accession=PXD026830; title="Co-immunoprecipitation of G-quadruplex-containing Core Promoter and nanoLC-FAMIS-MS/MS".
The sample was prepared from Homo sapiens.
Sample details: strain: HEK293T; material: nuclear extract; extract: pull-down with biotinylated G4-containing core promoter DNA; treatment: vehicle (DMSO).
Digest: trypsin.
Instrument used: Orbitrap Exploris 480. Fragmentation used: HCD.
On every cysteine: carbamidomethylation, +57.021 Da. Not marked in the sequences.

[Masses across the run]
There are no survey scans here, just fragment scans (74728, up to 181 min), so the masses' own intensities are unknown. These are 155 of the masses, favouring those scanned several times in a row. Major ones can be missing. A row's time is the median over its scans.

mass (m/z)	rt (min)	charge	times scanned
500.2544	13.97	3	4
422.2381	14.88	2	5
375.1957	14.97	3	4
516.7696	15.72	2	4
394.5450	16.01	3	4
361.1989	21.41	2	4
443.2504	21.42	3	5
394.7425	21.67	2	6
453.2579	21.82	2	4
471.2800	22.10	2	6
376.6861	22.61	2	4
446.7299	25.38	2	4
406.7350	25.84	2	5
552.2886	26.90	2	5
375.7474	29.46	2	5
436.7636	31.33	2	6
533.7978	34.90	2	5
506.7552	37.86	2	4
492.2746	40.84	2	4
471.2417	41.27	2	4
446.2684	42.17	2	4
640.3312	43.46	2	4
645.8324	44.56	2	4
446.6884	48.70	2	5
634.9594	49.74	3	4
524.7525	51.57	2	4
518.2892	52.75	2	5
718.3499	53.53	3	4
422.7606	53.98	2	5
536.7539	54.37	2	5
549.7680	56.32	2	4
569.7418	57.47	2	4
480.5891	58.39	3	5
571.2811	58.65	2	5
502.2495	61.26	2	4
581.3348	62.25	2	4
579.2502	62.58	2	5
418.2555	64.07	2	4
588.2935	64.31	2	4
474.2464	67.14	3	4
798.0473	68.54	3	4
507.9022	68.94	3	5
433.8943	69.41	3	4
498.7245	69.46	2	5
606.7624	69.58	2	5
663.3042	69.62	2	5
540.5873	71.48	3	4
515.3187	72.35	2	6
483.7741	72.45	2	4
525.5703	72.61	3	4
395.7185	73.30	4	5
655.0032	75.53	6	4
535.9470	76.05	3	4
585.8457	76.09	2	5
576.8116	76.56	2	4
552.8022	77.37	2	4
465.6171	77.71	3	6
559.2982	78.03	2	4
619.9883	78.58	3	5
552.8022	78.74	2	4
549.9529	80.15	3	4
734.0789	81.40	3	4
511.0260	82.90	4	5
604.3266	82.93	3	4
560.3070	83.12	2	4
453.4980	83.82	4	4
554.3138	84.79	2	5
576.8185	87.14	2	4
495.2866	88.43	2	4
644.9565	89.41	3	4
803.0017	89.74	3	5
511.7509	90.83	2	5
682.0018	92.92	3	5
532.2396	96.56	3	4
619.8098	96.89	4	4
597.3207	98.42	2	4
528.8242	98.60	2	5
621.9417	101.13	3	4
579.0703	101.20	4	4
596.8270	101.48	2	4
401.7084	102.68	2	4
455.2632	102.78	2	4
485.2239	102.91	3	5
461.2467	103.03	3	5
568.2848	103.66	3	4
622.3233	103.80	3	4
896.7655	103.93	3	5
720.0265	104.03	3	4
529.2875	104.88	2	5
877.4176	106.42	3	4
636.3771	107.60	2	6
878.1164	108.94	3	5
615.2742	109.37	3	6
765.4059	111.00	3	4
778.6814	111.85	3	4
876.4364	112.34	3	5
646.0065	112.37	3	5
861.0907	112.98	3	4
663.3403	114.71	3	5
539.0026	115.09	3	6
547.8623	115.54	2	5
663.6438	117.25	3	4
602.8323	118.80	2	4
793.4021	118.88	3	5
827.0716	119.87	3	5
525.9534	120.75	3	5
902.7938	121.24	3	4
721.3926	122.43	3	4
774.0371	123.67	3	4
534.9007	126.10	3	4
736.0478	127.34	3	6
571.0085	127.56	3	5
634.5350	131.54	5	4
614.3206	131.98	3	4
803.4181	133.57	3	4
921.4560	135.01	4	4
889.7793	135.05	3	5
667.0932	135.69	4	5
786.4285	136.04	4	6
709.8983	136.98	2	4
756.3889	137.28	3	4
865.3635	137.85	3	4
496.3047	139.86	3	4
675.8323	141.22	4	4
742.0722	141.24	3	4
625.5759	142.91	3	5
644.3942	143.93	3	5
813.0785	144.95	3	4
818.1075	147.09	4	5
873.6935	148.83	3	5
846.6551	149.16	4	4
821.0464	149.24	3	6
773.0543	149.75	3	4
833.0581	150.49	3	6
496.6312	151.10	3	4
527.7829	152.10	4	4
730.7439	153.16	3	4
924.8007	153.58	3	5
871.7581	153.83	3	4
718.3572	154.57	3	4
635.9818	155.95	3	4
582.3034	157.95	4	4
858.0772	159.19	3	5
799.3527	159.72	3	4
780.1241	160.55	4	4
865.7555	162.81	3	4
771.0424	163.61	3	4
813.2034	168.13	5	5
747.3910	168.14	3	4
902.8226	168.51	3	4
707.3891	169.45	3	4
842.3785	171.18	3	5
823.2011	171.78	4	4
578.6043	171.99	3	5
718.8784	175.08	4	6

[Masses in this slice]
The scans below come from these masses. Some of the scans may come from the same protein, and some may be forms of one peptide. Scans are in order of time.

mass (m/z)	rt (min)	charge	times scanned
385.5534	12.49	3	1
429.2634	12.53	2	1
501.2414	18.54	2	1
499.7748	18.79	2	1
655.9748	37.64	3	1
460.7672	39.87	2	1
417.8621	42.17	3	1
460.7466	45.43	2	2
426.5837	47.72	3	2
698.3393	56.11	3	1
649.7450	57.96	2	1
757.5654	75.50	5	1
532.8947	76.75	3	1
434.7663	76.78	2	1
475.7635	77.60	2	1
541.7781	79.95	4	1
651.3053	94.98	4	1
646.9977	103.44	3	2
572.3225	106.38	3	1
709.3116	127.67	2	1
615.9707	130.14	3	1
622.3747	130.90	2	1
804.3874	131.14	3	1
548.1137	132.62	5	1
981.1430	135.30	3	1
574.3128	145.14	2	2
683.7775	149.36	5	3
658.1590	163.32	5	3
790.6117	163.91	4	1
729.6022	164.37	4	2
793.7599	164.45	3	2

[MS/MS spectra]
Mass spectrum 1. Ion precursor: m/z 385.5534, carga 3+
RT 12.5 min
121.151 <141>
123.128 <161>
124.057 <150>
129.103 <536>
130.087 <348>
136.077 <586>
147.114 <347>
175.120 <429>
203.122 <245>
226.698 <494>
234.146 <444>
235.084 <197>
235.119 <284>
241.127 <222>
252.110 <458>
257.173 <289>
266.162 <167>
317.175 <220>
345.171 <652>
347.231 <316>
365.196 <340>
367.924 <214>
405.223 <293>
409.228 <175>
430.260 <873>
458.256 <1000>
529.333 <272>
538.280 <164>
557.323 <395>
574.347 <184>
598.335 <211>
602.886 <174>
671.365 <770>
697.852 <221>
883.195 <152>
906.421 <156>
Proposed sequence: RGMLVNHLSK, firm, 99%
Source protein: PR domain zinc finger protein 10 (PRDM10, Q9NQV6)
Peak labels:
y1-H2O: 129.103
y1-NH3: 130.087
y1: 147.114
y2: 234.146
a3: 317.175
b3: 345.171
y3: 347.231
NHL internal: 365.196
a4: 430.260
b4: 458.256
a5: 529.333
b5: 557.323
y5: 598.335
b6: 671.365

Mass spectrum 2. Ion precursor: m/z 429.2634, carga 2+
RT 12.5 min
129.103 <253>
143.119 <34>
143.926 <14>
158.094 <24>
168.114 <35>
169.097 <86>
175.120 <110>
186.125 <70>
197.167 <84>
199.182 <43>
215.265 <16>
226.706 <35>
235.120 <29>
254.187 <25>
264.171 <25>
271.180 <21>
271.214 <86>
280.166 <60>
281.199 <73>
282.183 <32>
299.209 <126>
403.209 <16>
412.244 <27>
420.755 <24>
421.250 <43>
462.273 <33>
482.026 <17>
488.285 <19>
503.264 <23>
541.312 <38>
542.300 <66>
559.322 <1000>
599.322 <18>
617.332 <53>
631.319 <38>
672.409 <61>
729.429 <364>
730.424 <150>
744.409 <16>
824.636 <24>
Proposed sequence: KGIPSSLR, firm, 99%
Source protein: TBC1 domain family member 10B (TBC1D10B, Q4KMP7)
Peak labels:
y1-NH3: 158.094
b2-H2O: 168.114
b2-NH3: 169.097
y1: 175.120
b2: 186.125
y2-NH3: 271.180
a3: 271.214
y5++: 280.166
b3-H2O: 281.199
b3-NH3: 282.183
b3: 299.209
parent-NH3++: 420.755
y4: 462.273
y5-H2O: 541.312
y5-NH3: 542.300
y5: 559.322
y6: 672.409
y7: 729.429

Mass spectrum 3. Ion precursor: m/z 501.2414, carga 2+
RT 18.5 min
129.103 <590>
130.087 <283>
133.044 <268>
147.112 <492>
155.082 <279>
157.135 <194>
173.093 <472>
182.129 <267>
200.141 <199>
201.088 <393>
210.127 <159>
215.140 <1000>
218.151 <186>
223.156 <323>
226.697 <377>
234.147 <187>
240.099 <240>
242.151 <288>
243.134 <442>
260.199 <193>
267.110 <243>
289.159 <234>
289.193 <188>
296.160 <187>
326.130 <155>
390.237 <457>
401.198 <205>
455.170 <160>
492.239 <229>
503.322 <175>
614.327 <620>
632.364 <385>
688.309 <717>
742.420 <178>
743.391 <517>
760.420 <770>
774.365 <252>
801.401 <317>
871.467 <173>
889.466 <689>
Proposed sequence: EALGMHESK, firm, 98%
Source protein: ATP-dependent RNA helicase DHX30 (DHX30, Q7L2E3)
Peak labels:
y1-H2O: 129.103
y1-NH3: 130.087
y1: 147.112
a2: 173.093
b2: 201.088
y2: 234.147
ALG internal: 242.151
b3-H2O: 296.160
GMH internal: 326.130
y7++: 401.198
GMHE internal: 455.170
parent-H2O++: 492.239
y6: 688.309
y7: 801.401

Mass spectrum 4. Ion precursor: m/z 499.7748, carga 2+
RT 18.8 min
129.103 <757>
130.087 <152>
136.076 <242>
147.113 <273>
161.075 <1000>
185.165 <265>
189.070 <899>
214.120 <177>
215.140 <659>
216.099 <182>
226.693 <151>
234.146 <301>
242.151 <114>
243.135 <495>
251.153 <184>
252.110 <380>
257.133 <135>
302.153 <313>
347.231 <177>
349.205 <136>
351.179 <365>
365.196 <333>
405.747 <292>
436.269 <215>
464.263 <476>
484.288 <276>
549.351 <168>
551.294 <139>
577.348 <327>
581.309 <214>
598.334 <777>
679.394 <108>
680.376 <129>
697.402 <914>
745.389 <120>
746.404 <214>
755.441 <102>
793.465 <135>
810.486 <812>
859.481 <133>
Compared with scan 1, the neutral mass is about 156.10 Da lighter. Shared peaks include that scan's y1, y2, y3 and y5. Shifted by that mass: that scan's b3 to 189.070 (b2 here), b4 to 302.153 (b3 here).
Proposed sequence: GMLVNHLSK, firm, 99%
Source protein: PR domain zinc finger protein 10 (PRDM10, Q9NQV6)
Peak labels:
y1-H2O: 129.103
y1-NH3: 130.087
y1: 147.113
a2: 161.075
b2: 189.070
VN internal: 214.120
y2: 234.146
HL internal: 251.153
NH internal: 252.110
b3: 302.153
y3: 347.231
y6++: 349.205
VNH internal: 351.179
NHL internal: 365.196
y7++: 405.747
LVNH internal: 464.263
y4: 484.288
y5-NH3: 581.309
y5: 598.334
y6-H2O: 679.394
y6-NH3: 680.376
y6: 697.402
y7-NH3: 793.465
y7: 810.486

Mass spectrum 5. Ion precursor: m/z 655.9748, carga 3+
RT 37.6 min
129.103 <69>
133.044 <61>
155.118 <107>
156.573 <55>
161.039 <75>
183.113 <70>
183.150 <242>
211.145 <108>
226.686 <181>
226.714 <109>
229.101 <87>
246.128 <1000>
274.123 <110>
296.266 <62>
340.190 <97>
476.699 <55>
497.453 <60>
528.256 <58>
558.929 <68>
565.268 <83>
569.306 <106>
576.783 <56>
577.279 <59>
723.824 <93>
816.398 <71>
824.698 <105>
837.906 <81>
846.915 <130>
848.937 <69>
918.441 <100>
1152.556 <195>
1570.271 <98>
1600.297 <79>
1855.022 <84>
Proposed sequence: CLPIESNPHSFDSPHTK, good, 90%
Source protein: Activating signal cointegrator 1 complex subunit 3 (ASCC3, Q8N3C0)
Peak labels:
y1-H2O: 129.103
a1: 133.044
LP-CO internal: 183.150
LP internal: 211.145
a2: 246.128
b2: 274.123
PIE internal: 340.190
y9++: 528.256
y5: 569.306
y10++: 576.783
y15-H2O++: 837.906
y15++: 846.915
y8: 918.441
y10: 1152.556

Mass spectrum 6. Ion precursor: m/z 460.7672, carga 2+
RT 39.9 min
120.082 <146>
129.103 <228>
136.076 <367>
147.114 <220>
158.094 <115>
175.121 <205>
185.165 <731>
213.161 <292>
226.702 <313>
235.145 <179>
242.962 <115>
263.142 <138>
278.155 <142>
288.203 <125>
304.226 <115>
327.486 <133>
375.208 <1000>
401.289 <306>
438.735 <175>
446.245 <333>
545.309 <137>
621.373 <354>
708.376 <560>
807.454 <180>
Proposed sequence: IVYVAPMK, firm, 99%
Source protein: Activating signal cointegrator 1 complex subunit 3 (ASCC3, Q8N3C0)
Peak labels:
y1-H2O: 129.103
imm(Y): 136.076
y1: 147.114
a2: 185.165
b2: 213.161
VY-CO internal: 235.145
VY internal: 263.142
y2: 278.155
y3: 375.208
y4: 446.245
y5: 545.309
y6: 708.376
y7: 807.454

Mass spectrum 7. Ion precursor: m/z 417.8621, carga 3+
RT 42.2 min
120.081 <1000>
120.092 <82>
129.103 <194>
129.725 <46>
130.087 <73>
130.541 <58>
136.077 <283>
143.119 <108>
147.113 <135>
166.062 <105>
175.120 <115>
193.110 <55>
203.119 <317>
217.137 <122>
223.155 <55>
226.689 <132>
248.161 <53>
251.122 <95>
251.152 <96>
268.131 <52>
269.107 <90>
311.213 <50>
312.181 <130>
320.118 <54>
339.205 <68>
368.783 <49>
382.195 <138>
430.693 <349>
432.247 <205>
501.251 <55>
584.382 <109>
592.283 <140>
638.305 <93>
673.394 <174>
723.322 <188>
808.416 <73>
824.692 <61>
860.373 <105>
Proposed sequence: FMIHMCPSTK, firm, 99%
Source protein: DNA ligase 4 (LIG4, P49917)
Peak labels:
imm(F): 120.081
y1-H2O: 129.103
y1-NH3: 130.087
y1: 147.113
IH-CO internal: 223.155
y2: 248.161
a2: 251.122
IH internal: 251.152
HM internal: 269.107
MIH internal: 382.195
y7++: 430.693
y4: 432.247
y5: 592.283
y6: 723.322
y7: 860.373

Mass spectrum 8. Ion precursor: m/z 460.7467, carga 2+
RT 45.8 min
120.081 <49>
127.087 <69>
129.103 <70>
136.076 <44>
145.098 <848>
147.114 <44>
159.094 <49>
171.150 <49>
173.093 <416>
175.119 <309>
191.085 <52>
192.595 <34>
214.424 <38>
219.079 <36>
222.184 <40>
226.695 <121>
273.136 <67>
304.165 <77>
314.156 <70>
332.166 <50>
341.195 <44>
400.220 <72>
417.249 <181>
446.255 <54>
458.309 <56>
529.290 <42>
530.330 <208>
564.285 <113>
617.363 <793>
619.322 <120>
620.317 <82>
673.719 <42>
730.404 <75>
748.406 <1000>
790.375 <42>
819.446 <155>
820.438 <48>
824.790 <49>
Proposed sequence: TAMSLIER, firm, 99%
Source protein: Activating signal cointegrator 1 complex subunit 3 (ASCC3, Q8N3C0)
Peak labels:
a2: 145.098
b2: 173.093
y1: 175.119
MS-CO internal: 191.085
MS internal: 219.079
y2: 304.165
MSL-H2O internal: 314.156
MSL internal: 332.166
y3-NH3: 400.220
y3: 417.249
y4: 530.330
y5: 617.363
y6-H2O: 730.404
y6: 748.406
y7: 819.446

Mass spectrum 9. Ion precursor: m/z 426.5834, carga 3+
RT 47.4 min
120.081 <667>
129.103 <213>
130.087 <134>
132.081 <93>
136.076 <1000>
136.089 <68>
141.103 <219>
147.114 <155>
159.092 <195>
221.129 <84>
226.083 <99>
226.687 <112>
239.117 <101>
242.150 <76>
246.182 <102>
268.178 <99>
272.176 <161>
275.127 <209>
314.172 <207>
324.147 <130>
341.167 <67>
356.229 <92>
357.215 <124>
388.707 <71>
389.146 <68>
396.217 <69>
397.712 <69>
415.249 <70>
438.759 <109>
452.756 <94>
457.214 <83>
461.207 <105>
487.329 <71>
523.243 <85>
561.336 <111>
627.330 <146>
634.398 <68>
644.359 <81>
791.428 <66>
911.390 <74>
Proposed sequence: KRFPDFIQVK, firm, 99%
Source protein: PR domain zinc finger protein 10 (PRDM10, Q9NQV6)
Peak labels:
imm(F): 120.081
y1-H2O: 129.103
y1-NH3: 130.087
y1: 147.114
y2: 246.182
b2-NH3: 268.178
b5-NH3++: 314.172
y3-H2O: 356.229
y3-NH3: 357.215
b6++: 396.217
b3-NH3: 415.249
b7++: 452.756
y4: 487.329
b5-NH3: 627.330
y5: 634.398
b5: 644.359
b6: 791.428

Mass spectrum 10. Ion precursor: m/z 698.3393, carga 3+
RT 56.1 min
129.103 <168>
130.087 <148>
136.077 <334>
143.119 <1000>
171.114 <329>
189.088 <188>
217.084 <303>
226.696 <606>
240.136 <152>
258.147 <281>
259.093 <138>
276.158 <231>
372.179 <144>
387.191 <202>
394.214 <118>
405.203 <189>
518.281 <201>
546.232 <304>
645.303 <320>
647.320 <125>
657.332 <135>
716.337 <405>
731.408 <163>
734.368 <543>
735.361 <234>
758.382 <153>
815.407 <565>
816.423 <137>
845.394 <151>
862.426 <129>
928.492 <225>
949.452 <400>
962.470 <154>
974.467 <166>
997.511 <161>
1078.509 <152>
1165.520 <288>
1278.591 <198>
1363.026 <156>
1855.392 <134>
Proposed sequence: AVTSGHYVLSESQSELEEK, firm, 99%
Source protein: PR domain zinc finger protein 10 (PRDM10, Q9NQV6)
Peak labels:
y1-H2O: 129.103
y1-NH3: 130.087
imm(Y): 136.077
a2: 143.119
b2: 171.114
TS internal: 189.088
SE internal: 217.084
y2-H2O: 258.147
EE internal: 259.093
y2: 276.158
ELE internal: 372.179
y3-H2O: 387.191
y3: 405.203
y4: 518.281
y5: 647.320
b7: 716.337
y6: 734.368
b8: 815.407
y7-NH3: 845.394
y7: 862.426
b9: 928.492
y8: 949.452
b10-H2O: 997.511
y9: 1078.509
y10: 1165.520
y11: 1278.591

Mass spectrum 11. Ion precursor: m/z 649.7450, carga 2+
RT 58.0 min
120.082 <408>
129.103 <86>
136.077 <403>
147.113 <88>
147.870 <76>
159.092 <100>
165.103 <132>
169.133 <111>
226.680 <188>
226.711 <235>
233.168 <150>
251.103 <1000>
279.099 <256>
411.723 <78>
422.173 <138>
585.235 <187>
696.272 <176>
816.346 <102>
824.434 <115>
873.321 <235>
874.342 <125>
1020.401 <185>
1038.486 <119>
Proposed sequence: DYFCQYCDK, firm, 99%
Source protein: PR domain zinc finger protein 10 (PRDM10, Q9NQV6)
Peak labels:
imm(F): 120.082
y1-H2O: 129.103
imm(Y): 136.077
y1: 147.113
a2: 251.103
b2: 279.099
y3: 422.173
y4: 585.235
y5-NH3: 696.272
y6: 873.321
y7: 1020.401

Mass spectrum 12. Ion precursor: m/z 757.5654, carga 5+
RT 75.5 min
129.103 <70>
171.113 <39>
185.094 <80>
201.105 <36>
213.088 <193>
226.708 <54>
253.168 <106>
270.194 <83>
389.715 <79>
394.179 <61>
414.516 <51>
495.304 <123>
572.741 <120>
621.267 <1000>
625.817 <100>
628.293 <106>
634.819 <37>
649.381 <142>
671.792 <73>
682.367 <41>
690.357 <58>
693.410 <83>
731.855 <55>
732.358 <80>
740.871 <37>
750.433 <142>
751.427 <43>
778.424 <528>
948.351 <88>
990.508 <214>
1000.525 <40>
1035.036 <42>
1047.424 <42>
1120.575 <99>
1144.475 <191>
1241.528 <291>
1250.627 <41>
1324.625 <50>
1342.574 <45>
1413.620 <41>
Proposed sequence: LRPAGPGEPDPMLSTHTQLTGTIATPPVCCPHCSK, good, 90%
Source protein: PR domain zinc finger protein 10 (PRDM10, Q9NQV6)
Peak labels:
y1-H2O: 129.103
PD-CO internal: 185.094
PD internal: 213.088
b2-NH3: 253.168
b2: 270.194
b8++: 389.715
y3: 394.179
y10+++: 414.516
b5: 495.304
y9++: 572.741
y10++: 621.267
y5: 628.293
b7: 649.381
y11++: 671.792
a8: 750.433
b8: 778.424
y7: 948.351
b10: 990.508
y8: 1047.424
b22-H2O++: 1120.575
y9: 1144.475
y10: 1241.528
y11: 1342.574
y12: 1413.620

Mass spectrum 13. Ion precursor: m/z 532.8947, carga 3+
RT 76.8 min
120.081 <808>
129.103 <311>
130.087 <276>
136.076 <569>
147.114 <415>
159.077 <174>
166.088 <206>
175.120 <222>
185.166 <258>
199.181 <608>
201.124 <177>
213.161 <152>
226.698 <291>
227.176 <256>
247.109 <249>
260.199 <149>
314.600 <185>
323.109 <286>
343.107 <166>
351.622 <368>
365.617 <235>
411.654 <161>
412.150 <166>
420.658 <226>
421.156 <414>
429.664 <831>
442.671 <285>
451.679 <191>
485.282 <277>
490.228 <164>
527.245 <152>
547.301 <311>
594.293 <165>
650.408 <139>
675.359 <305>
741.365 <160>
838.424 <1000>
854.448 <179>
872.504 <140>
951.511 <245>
Proposed sequence: no peptide assigned

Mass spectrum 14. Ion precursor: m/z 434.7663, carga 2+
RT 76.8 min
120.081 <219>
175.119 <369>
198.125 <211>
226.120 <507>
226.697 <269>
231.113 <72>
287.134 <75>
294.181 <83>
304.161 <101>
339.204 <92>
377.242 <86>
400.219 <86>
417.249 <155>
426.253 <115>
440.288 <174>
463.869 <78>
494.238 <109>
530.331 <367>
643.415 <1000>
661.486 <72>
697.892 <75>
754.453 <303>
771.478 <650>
Proposed sequence: PQLLLER, firm, 99%
Source protein: ATP-dependent RNA helicase DHX30 (DHX30, Q7L2E3)
Peak labels:
y1: 175.119
a2: 198.125
b2: 226.120
y2-NH3: 287.134
y2: 304.161
b3: 339.204
y3-NH3: 400.219
y3: 417.249
parent-NH3++: 426.253
y4: 530.331
y5: 643.415
y6-NH3: 754.453
y6: 771.478

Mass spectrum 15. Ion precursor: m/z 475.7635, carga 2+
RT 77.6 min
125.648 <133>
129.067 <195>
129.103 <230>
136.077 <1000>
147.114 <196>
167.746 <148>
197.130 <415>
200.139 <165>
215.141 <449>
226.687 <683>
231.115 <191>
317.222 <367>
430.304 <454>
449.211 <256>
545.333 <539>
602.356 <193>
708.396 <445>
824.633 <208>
Proposed sequence: ELYDLGLK, firm, 99%
Source protein: DNA ligase 4 (LIG4, P49917)
Peak labels:
y1-H2O: 129.103
imm(Y): 136.077
y1: 147.114
a2: 215.141
y3: 317.222
y4: 430.304
y5: 545.333
y6: 708.396

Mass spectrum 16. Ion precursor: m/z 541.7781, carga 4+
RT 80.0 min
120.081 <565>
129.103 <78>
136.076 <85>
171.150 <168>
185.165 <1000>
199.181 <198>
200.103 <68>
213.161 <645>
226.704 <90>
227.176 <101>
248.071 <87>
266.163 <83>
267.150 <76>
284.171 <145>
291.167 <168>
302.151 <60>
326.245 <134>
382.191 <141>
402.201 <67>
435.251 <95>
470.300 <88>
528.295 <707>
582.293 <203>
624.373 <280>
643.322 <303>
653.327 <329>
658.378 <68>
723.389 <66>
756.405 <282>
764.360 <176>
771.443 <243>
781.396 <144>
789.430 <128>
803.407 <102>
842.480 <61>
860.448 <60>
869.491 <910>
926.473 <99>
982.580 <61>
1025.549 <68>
Proposed sequence: VVSCLAEGVSHVIIGEDHSR, tentative, 60%
Source protein: DNA ligase 4 (LIG4, P49917), if the peptide is right
Peak labels:
a2: 171.150
y3-NH3: 382.191
y15++: 803.407
y8: 926.473
y9: 1025.549

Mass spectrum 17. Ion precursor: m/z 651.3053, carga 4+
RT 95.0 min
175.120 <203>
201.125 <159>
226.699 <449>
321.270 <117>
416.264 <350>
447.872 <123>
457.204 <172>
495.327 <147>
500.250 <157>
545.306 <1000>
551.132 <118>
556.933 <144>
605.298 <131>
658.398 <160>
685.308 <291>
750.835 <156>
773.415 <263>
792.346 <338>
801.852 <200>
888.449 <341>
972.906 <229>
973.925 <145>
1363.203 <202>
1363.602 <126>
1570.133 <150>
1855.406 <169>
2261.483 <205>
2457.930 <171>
Proposed sequence: IRDDKEWHECMTLDDLEQLR, good, 90%
Source protein: DNA ligase 4 (LIG4, P49917)
Peak labels:
y1: 175.120
y3: 416.264
b10+++: 457.204
b4: 500.250
y4: 545.306
b9++: 605.298
y5: 658.398
b10++: 685.308
b11++: 750.835
y6: 773.415
b12-H2O++: 792.346
y7: 888.449
b15++: 972.906

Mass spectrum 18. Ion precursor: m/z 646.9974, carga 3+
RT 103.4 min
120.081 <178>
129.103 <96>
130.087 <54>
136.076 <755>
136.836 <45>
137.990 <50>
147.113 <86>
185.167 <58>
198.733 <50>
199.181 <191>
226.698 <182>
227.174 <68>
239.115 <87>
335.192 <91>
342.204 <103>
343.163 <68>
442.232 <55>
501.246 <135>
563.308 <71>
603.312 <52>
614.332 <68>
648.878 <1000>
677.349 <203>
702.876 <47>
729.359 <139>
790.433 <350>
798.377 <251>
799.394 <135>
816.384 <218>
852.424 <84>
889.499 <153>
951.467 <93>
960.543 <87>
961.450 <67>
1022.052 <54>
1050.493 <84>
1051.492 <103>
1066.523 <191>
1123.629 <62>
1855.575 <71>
Proposed sequence: HTVYLDSYAVINDLSTK, firm, 99%
Source protein: DNA ligase 4 (LIG4, P49917)
Peak labels:
y1-H2O: 129.103
y1-NH3: 130.087
imm(Y): 136.076
y1: 147.113
b2: 239.115
y3: 335.192
IND internal: 343.163
VIND internal: 442.232
b4: 501.246
y5: 563.308
b5: 614.332
y6: 677.349
b6: 729.359
y7: 790.433
b7-H2O: 798.377
b7: 816.384
y8: 889.499
y9: 960.543
b8-H2O: 961.450
b9: 1050.493
b9 iso1: 1051.492

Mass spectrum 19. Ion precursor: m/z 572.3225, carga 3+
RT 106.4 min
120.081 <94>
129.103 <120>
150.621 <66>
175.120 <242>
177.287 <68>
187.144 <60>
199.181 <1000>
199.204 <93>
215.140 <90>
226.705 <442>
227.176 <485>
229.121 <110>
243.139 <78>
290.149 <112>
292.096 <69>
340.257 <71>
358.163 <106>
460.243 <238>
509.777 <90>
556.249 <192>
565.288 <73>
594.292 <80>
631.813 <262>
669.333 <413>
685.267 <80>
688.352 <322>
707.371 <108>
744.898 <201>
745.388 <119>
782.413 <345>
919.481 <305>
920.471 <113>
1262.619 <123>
Proposed sequence: LLILDEVHLLHEDR, firm, 99%
Source protein: Activating signal cointegrator 1 complex subunit 3 (ASCC3, Q8N3C0)
Peak labels:
y1: 175.120
a2: 199.181
b2: 227.176
LD internal: 229.121
y2: 290.149
b3: 340.257
LDE internal: 358.163
y7++: 460.243
y8++: 509.777
y4: 556.249
y9-H2O++: 565.288
y10++: 631.813
y5: 669.333
y11++: 688.352
y12++: 744.898
y6: 782.413
y7: 919.481
y10: 1262.619

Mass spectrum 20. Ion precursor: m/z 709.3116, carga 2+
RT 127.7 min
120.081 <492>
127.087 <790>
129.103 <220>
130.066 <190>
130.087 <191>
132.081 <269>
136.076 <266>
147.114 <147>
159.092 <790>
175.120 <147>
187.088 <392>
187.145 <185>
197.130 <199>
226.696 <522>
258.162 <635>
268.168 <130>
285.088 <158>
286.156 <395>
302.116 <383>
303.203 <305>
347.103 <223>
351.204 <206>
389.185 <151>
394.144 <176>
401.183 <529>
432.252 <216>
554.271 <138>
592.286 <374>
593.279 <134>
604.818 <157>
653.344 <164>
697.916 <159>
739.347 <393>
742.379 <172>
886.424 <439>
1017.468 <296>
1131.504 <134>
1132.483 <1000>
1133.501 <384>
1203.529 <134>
Proposed sequence: VWDMFFCEGVK, good, 90%
Source protein: TBC1 domain family member 10B (TBC1D10B, Q4KMP7) (or a close relative)
Peak labels:
imm(F): 120.081
y1-H2O: 129.103
y1-NH3: 130.087
y1: 147.114
imm(W): 159.092
a2: 258.162
b2: 286.156
WD internal: 302.116
y3: 303.203
CEG internal: 347.103
DMF internal: 394.144
b3: 401.183
y4: 432.252
y5: 592.286
y6: 739.347
y7: 886.424
y8: 1017.468
y9: 1132.483

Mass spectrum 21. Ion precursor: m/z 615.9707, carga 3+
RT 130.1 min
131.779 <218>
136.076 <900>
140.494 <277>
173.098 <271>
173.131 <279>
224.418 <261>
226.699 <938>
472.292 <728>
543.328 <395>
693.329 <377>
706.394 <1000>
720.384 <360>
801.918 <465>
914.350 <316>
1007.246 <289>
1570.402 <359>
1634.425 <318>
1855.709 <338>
Proposed sequence: ENYLEENLLYAPSLR with a sodium ion in place of a proton (+21.982 Da) (unlocalised), tentative, 40%
Source protein: ATP-dependent RNA helicase DHX30 (DHX30, Q7L2E3), if the peptide is right
Peak labels:
imm(Y): 136.076
y4: 472.292
y5: 543.328
y6: 706.394
y12++: 720.384
y13++: 801.918
b7: 914.350

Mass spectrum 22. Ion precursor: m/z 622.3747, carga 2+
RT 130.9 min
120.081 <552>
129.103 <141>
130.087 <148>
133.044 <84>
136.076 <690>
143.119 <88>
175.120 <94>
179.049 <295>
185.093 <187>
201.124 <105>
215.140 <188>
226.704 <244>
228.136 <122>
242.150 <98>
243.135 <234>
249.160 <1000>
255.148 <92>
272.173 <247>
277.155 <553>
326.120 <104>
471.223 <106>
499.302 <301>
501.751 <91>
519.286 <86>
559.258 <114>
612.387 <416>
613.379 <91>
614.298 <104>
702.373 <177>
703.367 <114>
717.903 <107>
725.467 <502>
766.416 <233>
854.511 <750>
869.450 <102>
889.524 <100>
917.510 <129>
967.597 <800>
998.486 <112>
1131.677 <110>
Proposed sequence: LYIELLNLPR, firm, 99%
Source protein: DNA ligase 4 (LIG4, P49917)
Peak labels:
imm(Y): 136.076
y1: 175.120
IE-CO internal: 215.140
LN internal: 228.136
IE internal: 243.135
a2: 249.160
y2-NH3: 255.148
y2: 272.173
b2: 277.155
y4: 499.302
b4: 519.286
y5: 612.387
parent-H2O++: 613.379
y6: 725.467
y7: 854.511
y8: 967.597

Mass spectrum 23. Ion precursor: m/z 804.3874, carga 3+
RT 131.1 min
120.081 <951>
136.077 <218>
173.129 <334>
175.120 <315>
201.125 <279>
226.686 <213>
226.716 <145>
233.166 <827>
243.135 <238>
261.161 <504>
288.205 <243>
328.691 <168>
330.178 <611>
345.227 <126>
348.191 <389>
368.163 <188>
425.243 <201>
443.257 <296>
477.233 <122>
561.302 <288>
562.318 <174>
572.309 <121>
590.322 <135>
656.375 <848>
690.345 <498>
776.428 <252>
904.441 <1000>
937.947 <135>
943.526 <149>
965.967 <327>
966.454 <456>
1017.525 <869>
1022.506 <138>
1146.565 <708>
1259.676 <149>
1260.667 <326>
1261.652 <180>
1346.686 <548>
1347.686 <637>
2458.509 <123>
Proposed sequence: YGFLGGSQYSGSLESSIPVDVAR and a sodium ion in place of a proton (+21.982 Da), position not fixed by the fragments, tentative, 40%
Source protein: TBC1 domain family member 10B (TBC1D10B, Q4KMP7), if the peptide is right
Peak labels:
imm(F): 120.081
imm(Y): 136.077
y1: 175.120
y6++: 328.691
y3: 345.227
b3: 368.163
IPVD internal: 425.243
y6: 656.375
y9: 943.526
y19++: 965.967
y20++: 1022.506

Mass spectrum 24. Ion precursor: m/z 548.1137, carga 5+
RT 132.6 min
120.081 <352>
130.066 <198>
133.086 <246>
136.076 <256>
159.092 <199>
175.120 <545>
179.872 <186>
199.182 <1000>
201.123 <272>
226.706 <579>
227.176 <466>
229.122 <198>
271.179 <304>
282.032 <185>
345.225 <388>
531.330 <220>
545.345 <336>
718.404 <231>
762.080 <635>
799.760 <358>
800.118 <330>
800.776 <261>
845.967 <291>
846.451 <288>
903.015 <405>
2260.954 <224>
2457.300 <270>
Proposed sequence: LLILDEVHLLHEDRGPVLESIVAR, good, 90%
Source protein: Activating signal cointegrator 1 complex subunit 3 (ASCC3, Q8N3C0)
Peak labels:
y1: 175.120
a2: 199.182
SI internal: 201.123
b2: 227.176
y3: 345.225
y5: 545.345
y20+++: 762.080
y21+++: 799.760
y15++: 845.967

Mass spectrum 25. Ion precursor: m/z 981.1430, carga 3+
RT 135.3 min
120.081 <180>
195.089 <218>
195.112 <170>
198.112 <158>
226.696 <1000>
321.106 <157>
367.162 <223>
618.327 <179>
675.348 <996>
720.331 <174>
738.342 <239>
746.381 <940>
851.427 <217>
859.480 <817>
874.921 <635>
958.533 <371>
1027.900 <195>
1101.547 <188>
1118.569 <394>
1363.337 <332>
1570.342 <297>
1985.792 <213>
Proposed sequence: IAEFGGYIVQNPGPDTYCVIAGSENIR via the M+1 peak, fair, 70%; IAEFGGYIVQN[Deamidated]PGPDTYCVIAGSENIR, speculative, 15%
The 1 Da shift has two readings: isotope or deamidation.
Source protein: DNA ligase 4 (LIG4, P49917)
Peak labels, assuming the first:
imm(F): 120.081
PGPD internal: 367.162
y5: 618.327
y6: 675.348
b7-H2O: 720.331
b7: 738.342
y7: 746.381
b8: 851.427
y8: 859.480
y16++: 874.921
y9: 958.533
y10-NH3: 1101.547
y10: 1118.569

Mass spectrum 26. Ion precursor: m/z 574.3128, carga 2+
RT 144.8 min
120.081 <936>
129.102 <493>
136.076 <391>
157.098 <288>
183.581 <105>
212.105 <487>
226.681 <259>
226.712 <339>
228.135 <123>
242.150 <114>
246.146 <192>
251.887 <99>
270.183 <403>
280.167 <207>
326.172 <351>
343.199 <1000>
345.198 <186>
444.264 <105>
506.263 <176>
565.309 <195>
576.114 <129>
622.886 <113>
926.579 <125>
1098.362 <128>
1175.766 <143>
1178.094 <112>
Proposed sequence: GVLMAGLYPNL, firm, 99%
Source protein: ATP-dependent RNA helicase DHX30 (DHX30, Q7L2E3)
Peak labels:
a2: 129.102
imm(Y): 136.076
b2: 157.098
PN internal: 212.105
y2-H2O: 228.135
AGL internal: 242.150
y2: 246.146
b3: 270.183
y3-NH3: 326.172
y3: 343.199
y4: 506.263
parent-H2O++: 565.309

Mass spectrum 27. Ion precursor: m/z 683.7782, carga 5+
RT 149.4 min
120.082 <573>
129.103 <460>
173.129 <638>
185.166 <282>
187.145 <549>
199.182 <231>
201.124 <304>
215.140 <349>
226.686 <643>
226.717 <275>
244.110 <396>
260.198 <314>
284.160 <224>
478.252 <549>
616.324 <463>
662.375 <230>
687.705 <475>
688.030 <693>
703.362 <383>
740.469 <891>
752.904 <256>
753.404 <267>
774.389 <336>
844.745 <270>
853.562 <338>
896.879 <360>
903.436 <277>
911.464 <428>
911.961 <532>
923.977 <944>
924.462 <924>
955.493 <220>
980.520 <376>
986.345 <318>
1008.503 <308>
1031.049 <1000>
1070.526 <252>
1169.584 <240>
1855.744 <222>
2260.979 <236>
Proposed sequence: KIVLATNIAETSITINDIVHVVDSGLHKEER, good, 90%
Source protein: ATP-dependent RNA helicase DHX30 (DHX30, Q7L2E3)
Peak labels:
y8++: 478.252
y16+++: 616.324
y18+++: 687.705
y12++: 703.362
b7: 740.469
y13++: 752.904
y13++ iso1: 753.404
b8: 853.562
y16++: 923.977
y8: 955.493
y17++: 980.520
y18++: 1031.049
y9: 1070.526
y10: 1169.584

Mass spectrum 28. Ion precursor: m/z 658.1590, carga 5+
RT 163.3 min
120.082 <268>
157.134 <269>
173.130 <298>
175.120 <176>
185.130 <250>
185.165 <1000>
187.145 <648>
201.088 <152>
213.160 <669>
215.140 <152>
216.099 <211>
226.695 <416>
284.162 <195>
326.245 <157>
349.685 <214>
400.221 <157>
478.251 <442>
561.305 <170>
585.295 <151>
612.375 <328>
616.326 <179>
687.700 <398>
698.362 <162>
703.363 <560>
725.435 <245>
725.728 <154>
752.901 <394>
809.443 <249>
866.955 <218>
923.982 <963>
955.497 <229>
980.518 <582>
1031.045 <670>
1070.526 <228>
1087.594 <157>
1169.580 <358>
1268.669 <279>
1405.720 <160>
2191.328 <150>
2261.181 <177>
Compared with scan 27, the neutral mass is about 128.10 Da lighter. Shared peaks include scan 27's y10, y12++, y13++, y16++, y16+++, y17++, y18++ and y18+++. Moved by the same mass: that scan's b7 to 612.375 (b6 here).
Proposed sequence: IVLATNIAETSITINDIVHVVDSGLHKEER, firm, 99%
Source protein: ATP-dependent RNA helicase DHX30 (DHX30, Q7L2E3)
Peak labels:
LA-CO internal: 157.134
y1: 175.120
LA internal: 185.130
a2: 185.165
IT-CO internal: 187.145
AE internal: 201.088
b2: 213.160
IT internal: 215.140
TN internal: 216.099
b3: 326.245
y5++: 349.685
LATN internal: 400.221
y8++: 478.251
y4: 561.305
y10++: 585.295
b6: 612.375
y16+++: 616.326
y18+++: 687.700
y5: 698.362
y12++: 703.363
y13++: 752.901
y14++: 809.443
y15++: 866.955
y16++: 923.982
y8: 955.497
y17++: 980.518
y18++: 1031.045
y9: 1070.526
y19++: 1087.594
y10: 1169.580
y11: 1268.669
y12: 1405.720
y20: 2261.181

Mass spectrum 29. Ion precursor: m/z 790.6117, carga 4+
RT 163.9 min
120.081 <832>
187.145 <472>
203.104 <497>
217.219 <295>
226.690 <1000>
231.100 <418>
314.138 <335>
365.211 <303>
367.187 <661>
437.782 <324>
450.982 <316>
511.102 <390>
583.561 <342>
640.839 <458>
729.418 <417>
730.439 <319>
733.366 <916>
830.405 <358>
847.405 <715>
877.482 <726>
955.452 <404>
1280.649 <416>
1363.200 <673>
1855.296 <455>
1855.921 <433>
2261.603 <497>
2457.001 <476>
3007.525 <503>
Proposed sequence: no peptide assigned

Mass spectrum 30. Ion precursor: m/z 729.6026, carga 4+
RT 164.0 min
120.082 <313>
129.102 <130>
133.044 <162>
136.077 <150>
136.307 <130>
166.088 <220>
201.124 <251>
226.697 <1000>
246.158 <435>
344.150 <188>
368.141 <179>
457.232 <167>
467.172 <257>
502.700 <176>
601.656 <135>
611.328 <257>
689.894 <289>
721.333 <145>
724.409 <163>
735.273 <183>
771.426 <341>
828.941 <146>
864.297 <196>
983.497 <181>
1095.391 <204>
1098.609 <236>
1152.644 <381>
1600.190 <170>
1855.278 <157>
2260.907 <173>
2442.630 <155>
Proposed sequence: HHESEDECALDLDLVTDLVLHIDAR, good, 90%
Source protein: ATP-dependent RNA helicase DHX30 (DHX30, Q7L2E3)
Peak labels:
imm(C(cam)): 133.044
y2: 246.158
DLD internal: 344.150
b6++: 368.141
LDLD internal: 457.232
y5: 611.328
y6: 724.409
b6: 735.273
b9: 1095.391
y10: 1152.644

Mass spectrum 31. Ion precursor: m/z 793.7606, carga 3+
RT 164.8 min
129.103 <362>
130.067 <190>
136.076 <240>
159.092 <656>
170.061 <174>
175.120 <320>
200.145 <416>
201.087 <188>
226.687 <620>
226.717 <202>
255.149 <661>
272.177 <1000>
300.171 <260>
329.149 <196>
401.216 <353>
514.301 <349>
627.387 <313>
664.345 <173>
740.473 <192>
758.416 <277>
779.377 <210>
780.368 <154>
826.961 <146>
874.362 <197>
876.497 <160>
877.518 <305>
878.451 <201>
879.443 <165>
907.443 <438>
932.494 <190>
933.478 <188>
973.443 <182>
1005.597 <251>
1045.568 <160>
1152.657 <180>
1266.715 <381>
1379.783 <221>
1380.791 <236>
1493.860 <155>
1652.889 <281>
Proposed sequence: WLGAEAVCIINFQHLILPER, firm, 99%
Source protein: Activating signal cointegrator 1 complex subunit 3 (ASCC3, Q8N3C0)
Peak labels:
imm(W): 159.092
y1: 175.120
AE internal: 201.087
a2: 272.177
b2: 300.171
GAEA internal: 329.149
y3: 401.216
y4: 514.301
y5: 627.387
y6: 740.473
y13++: 826.961
y14++: 876.497
y7: 877.518
b16++: 933.478
y8: 1005.597
y9: 1152.657
y10: 1266.715
y11: 1379.783
y11 iso1: 1380.791
y13: 1652.889

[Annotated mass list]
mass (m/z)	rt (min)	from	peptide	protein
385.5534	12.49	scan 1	RGMLVNHLSK	PRDM10
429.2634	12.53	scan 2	KGIPSSLR	TBC1D10B
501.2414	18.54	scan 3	EALGMHESK	DHX30
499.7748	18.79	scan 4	GMLVNHLSK	PRDM10
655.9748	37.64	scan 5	CLPIESNPHSFDSPHTK	ASCC3
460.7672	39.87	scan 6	IVYVAPMK	ASCC3
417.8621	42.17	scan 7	FMIHMCPSTK	LIG4
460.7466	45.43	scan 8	TAMSLIER	ASCC3
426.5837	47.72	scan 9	KRFPDFIQVK	PRDM10
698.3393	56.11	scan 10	AVTSGHYVLSESQSELEEK	PRDM10
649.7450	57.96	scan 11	DYFCQYCDK	PRDM10
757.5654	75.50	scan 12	LRPAGPGEPDPMLSTHTQLTGTIATPPVCCPHCSK	PRDM10
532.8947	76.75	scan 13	unknown	-
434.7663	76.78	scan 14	PQLLLER	DHX30
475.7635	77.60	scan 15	ELYDLGLK	LIG4
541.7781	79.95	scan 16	VVSCLAEGVSHVIIGEDHSR (uncertain)	LIG4, if the peptide is right
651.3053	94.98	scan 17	IRDDKEWHECMTLDDLEQLR	LIG4
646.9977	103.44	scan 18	HTVYLDSYAVINDLSTK	LIG4
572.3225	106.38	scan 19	LLILDEVHLLHEDR	ASCC3
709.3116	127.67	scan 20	VWDMFFCEGVK	TBC1D10B (or a close relative)
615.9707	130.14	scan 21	ENYLEENLLYAPSLR and a sodium ion in place of a proton (+21.982 Da), position not fixed by the fragments (only a guess)	DHX30, if the peptide is right
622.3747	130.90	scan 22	LYIELLNLPR	LIG4
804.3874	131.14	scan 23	YGFLGGSQYSGSLESSIPVDVAR + a sodium ion in place of a proton (+21.982 Da) (site open) (only a guess)	TBC1D10B, if the peptide is right
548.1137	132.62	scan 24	LLILDEVHLLHEDRGPVLESIVAR	ASCC3
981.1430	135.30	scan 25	IAEFGGYIVQNPGPDTYCVIAGSENIR via the M+1 peak (uncertain)	LIG4
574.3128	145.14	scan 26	GVLMAGLYPNL	DHX30
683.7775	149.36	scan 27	KIVLATNIAETSITINDIVHVVDSGLHKEER	DHX30
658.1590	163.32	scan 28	IVLATNIAETSITINDIVHVVDSGLHKEER	DHX30
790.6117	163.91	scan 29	unknown	-
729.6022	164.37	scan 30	HHESEDECALDLDLVTDLVLHIDAR	DHX30
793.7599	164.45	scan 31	WLGAEAVCIINFQHLILPER	ASCC3

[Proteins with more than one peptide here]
- Scans 1, 4, 9, 10, 11 and 12: 6 peptides of PR domain zinc finger protein 10 (PRDM10, Q9NQV6). These scans cover residues 623-632, 739-748, 771-779, 807-841 and 1077-1095 of its 1147 residues.
- Scans 2 and 20: 2 peptides of TBC1 domain family member 10B (TBC1D10B, Q4KMP7). These scans cover residues 359-366 and 540-550 of its 808 residues. 1 of the peptides could also come from a close relative. Scan 23 may belong here too.
- Scans 3, 14, 26, 27, 28 and 30: 6 peptides of ATP-dependent RNA helicase DHX30 (DHX30, Q7L2E3). These scans cover residues 468-474, 641-665, 690-698, 726-756 and 1017-1027 of its 1194 residues. Scan 21 may belong here too.
- Scans 5, 6, 8, 19, 24 and 31: 6 peptides of Activating signal cointegrator 1 complex subunit 3 (ASCC3, Q8N3C0). These scans cover residues 533-540, 607-630, 731-738, 1276-1295 and 1874-1890 of its 2202 residues.
- Scans 7, 15, 17, 18, 22 and 25: 6 peptides of DNA ligase 4 (LIG4, P49917). These scans cover residues 92-101, 514-521, 584-603, 682-708, 742-751 and 816-832 of its 911 residues. Scan 16 may belong here too.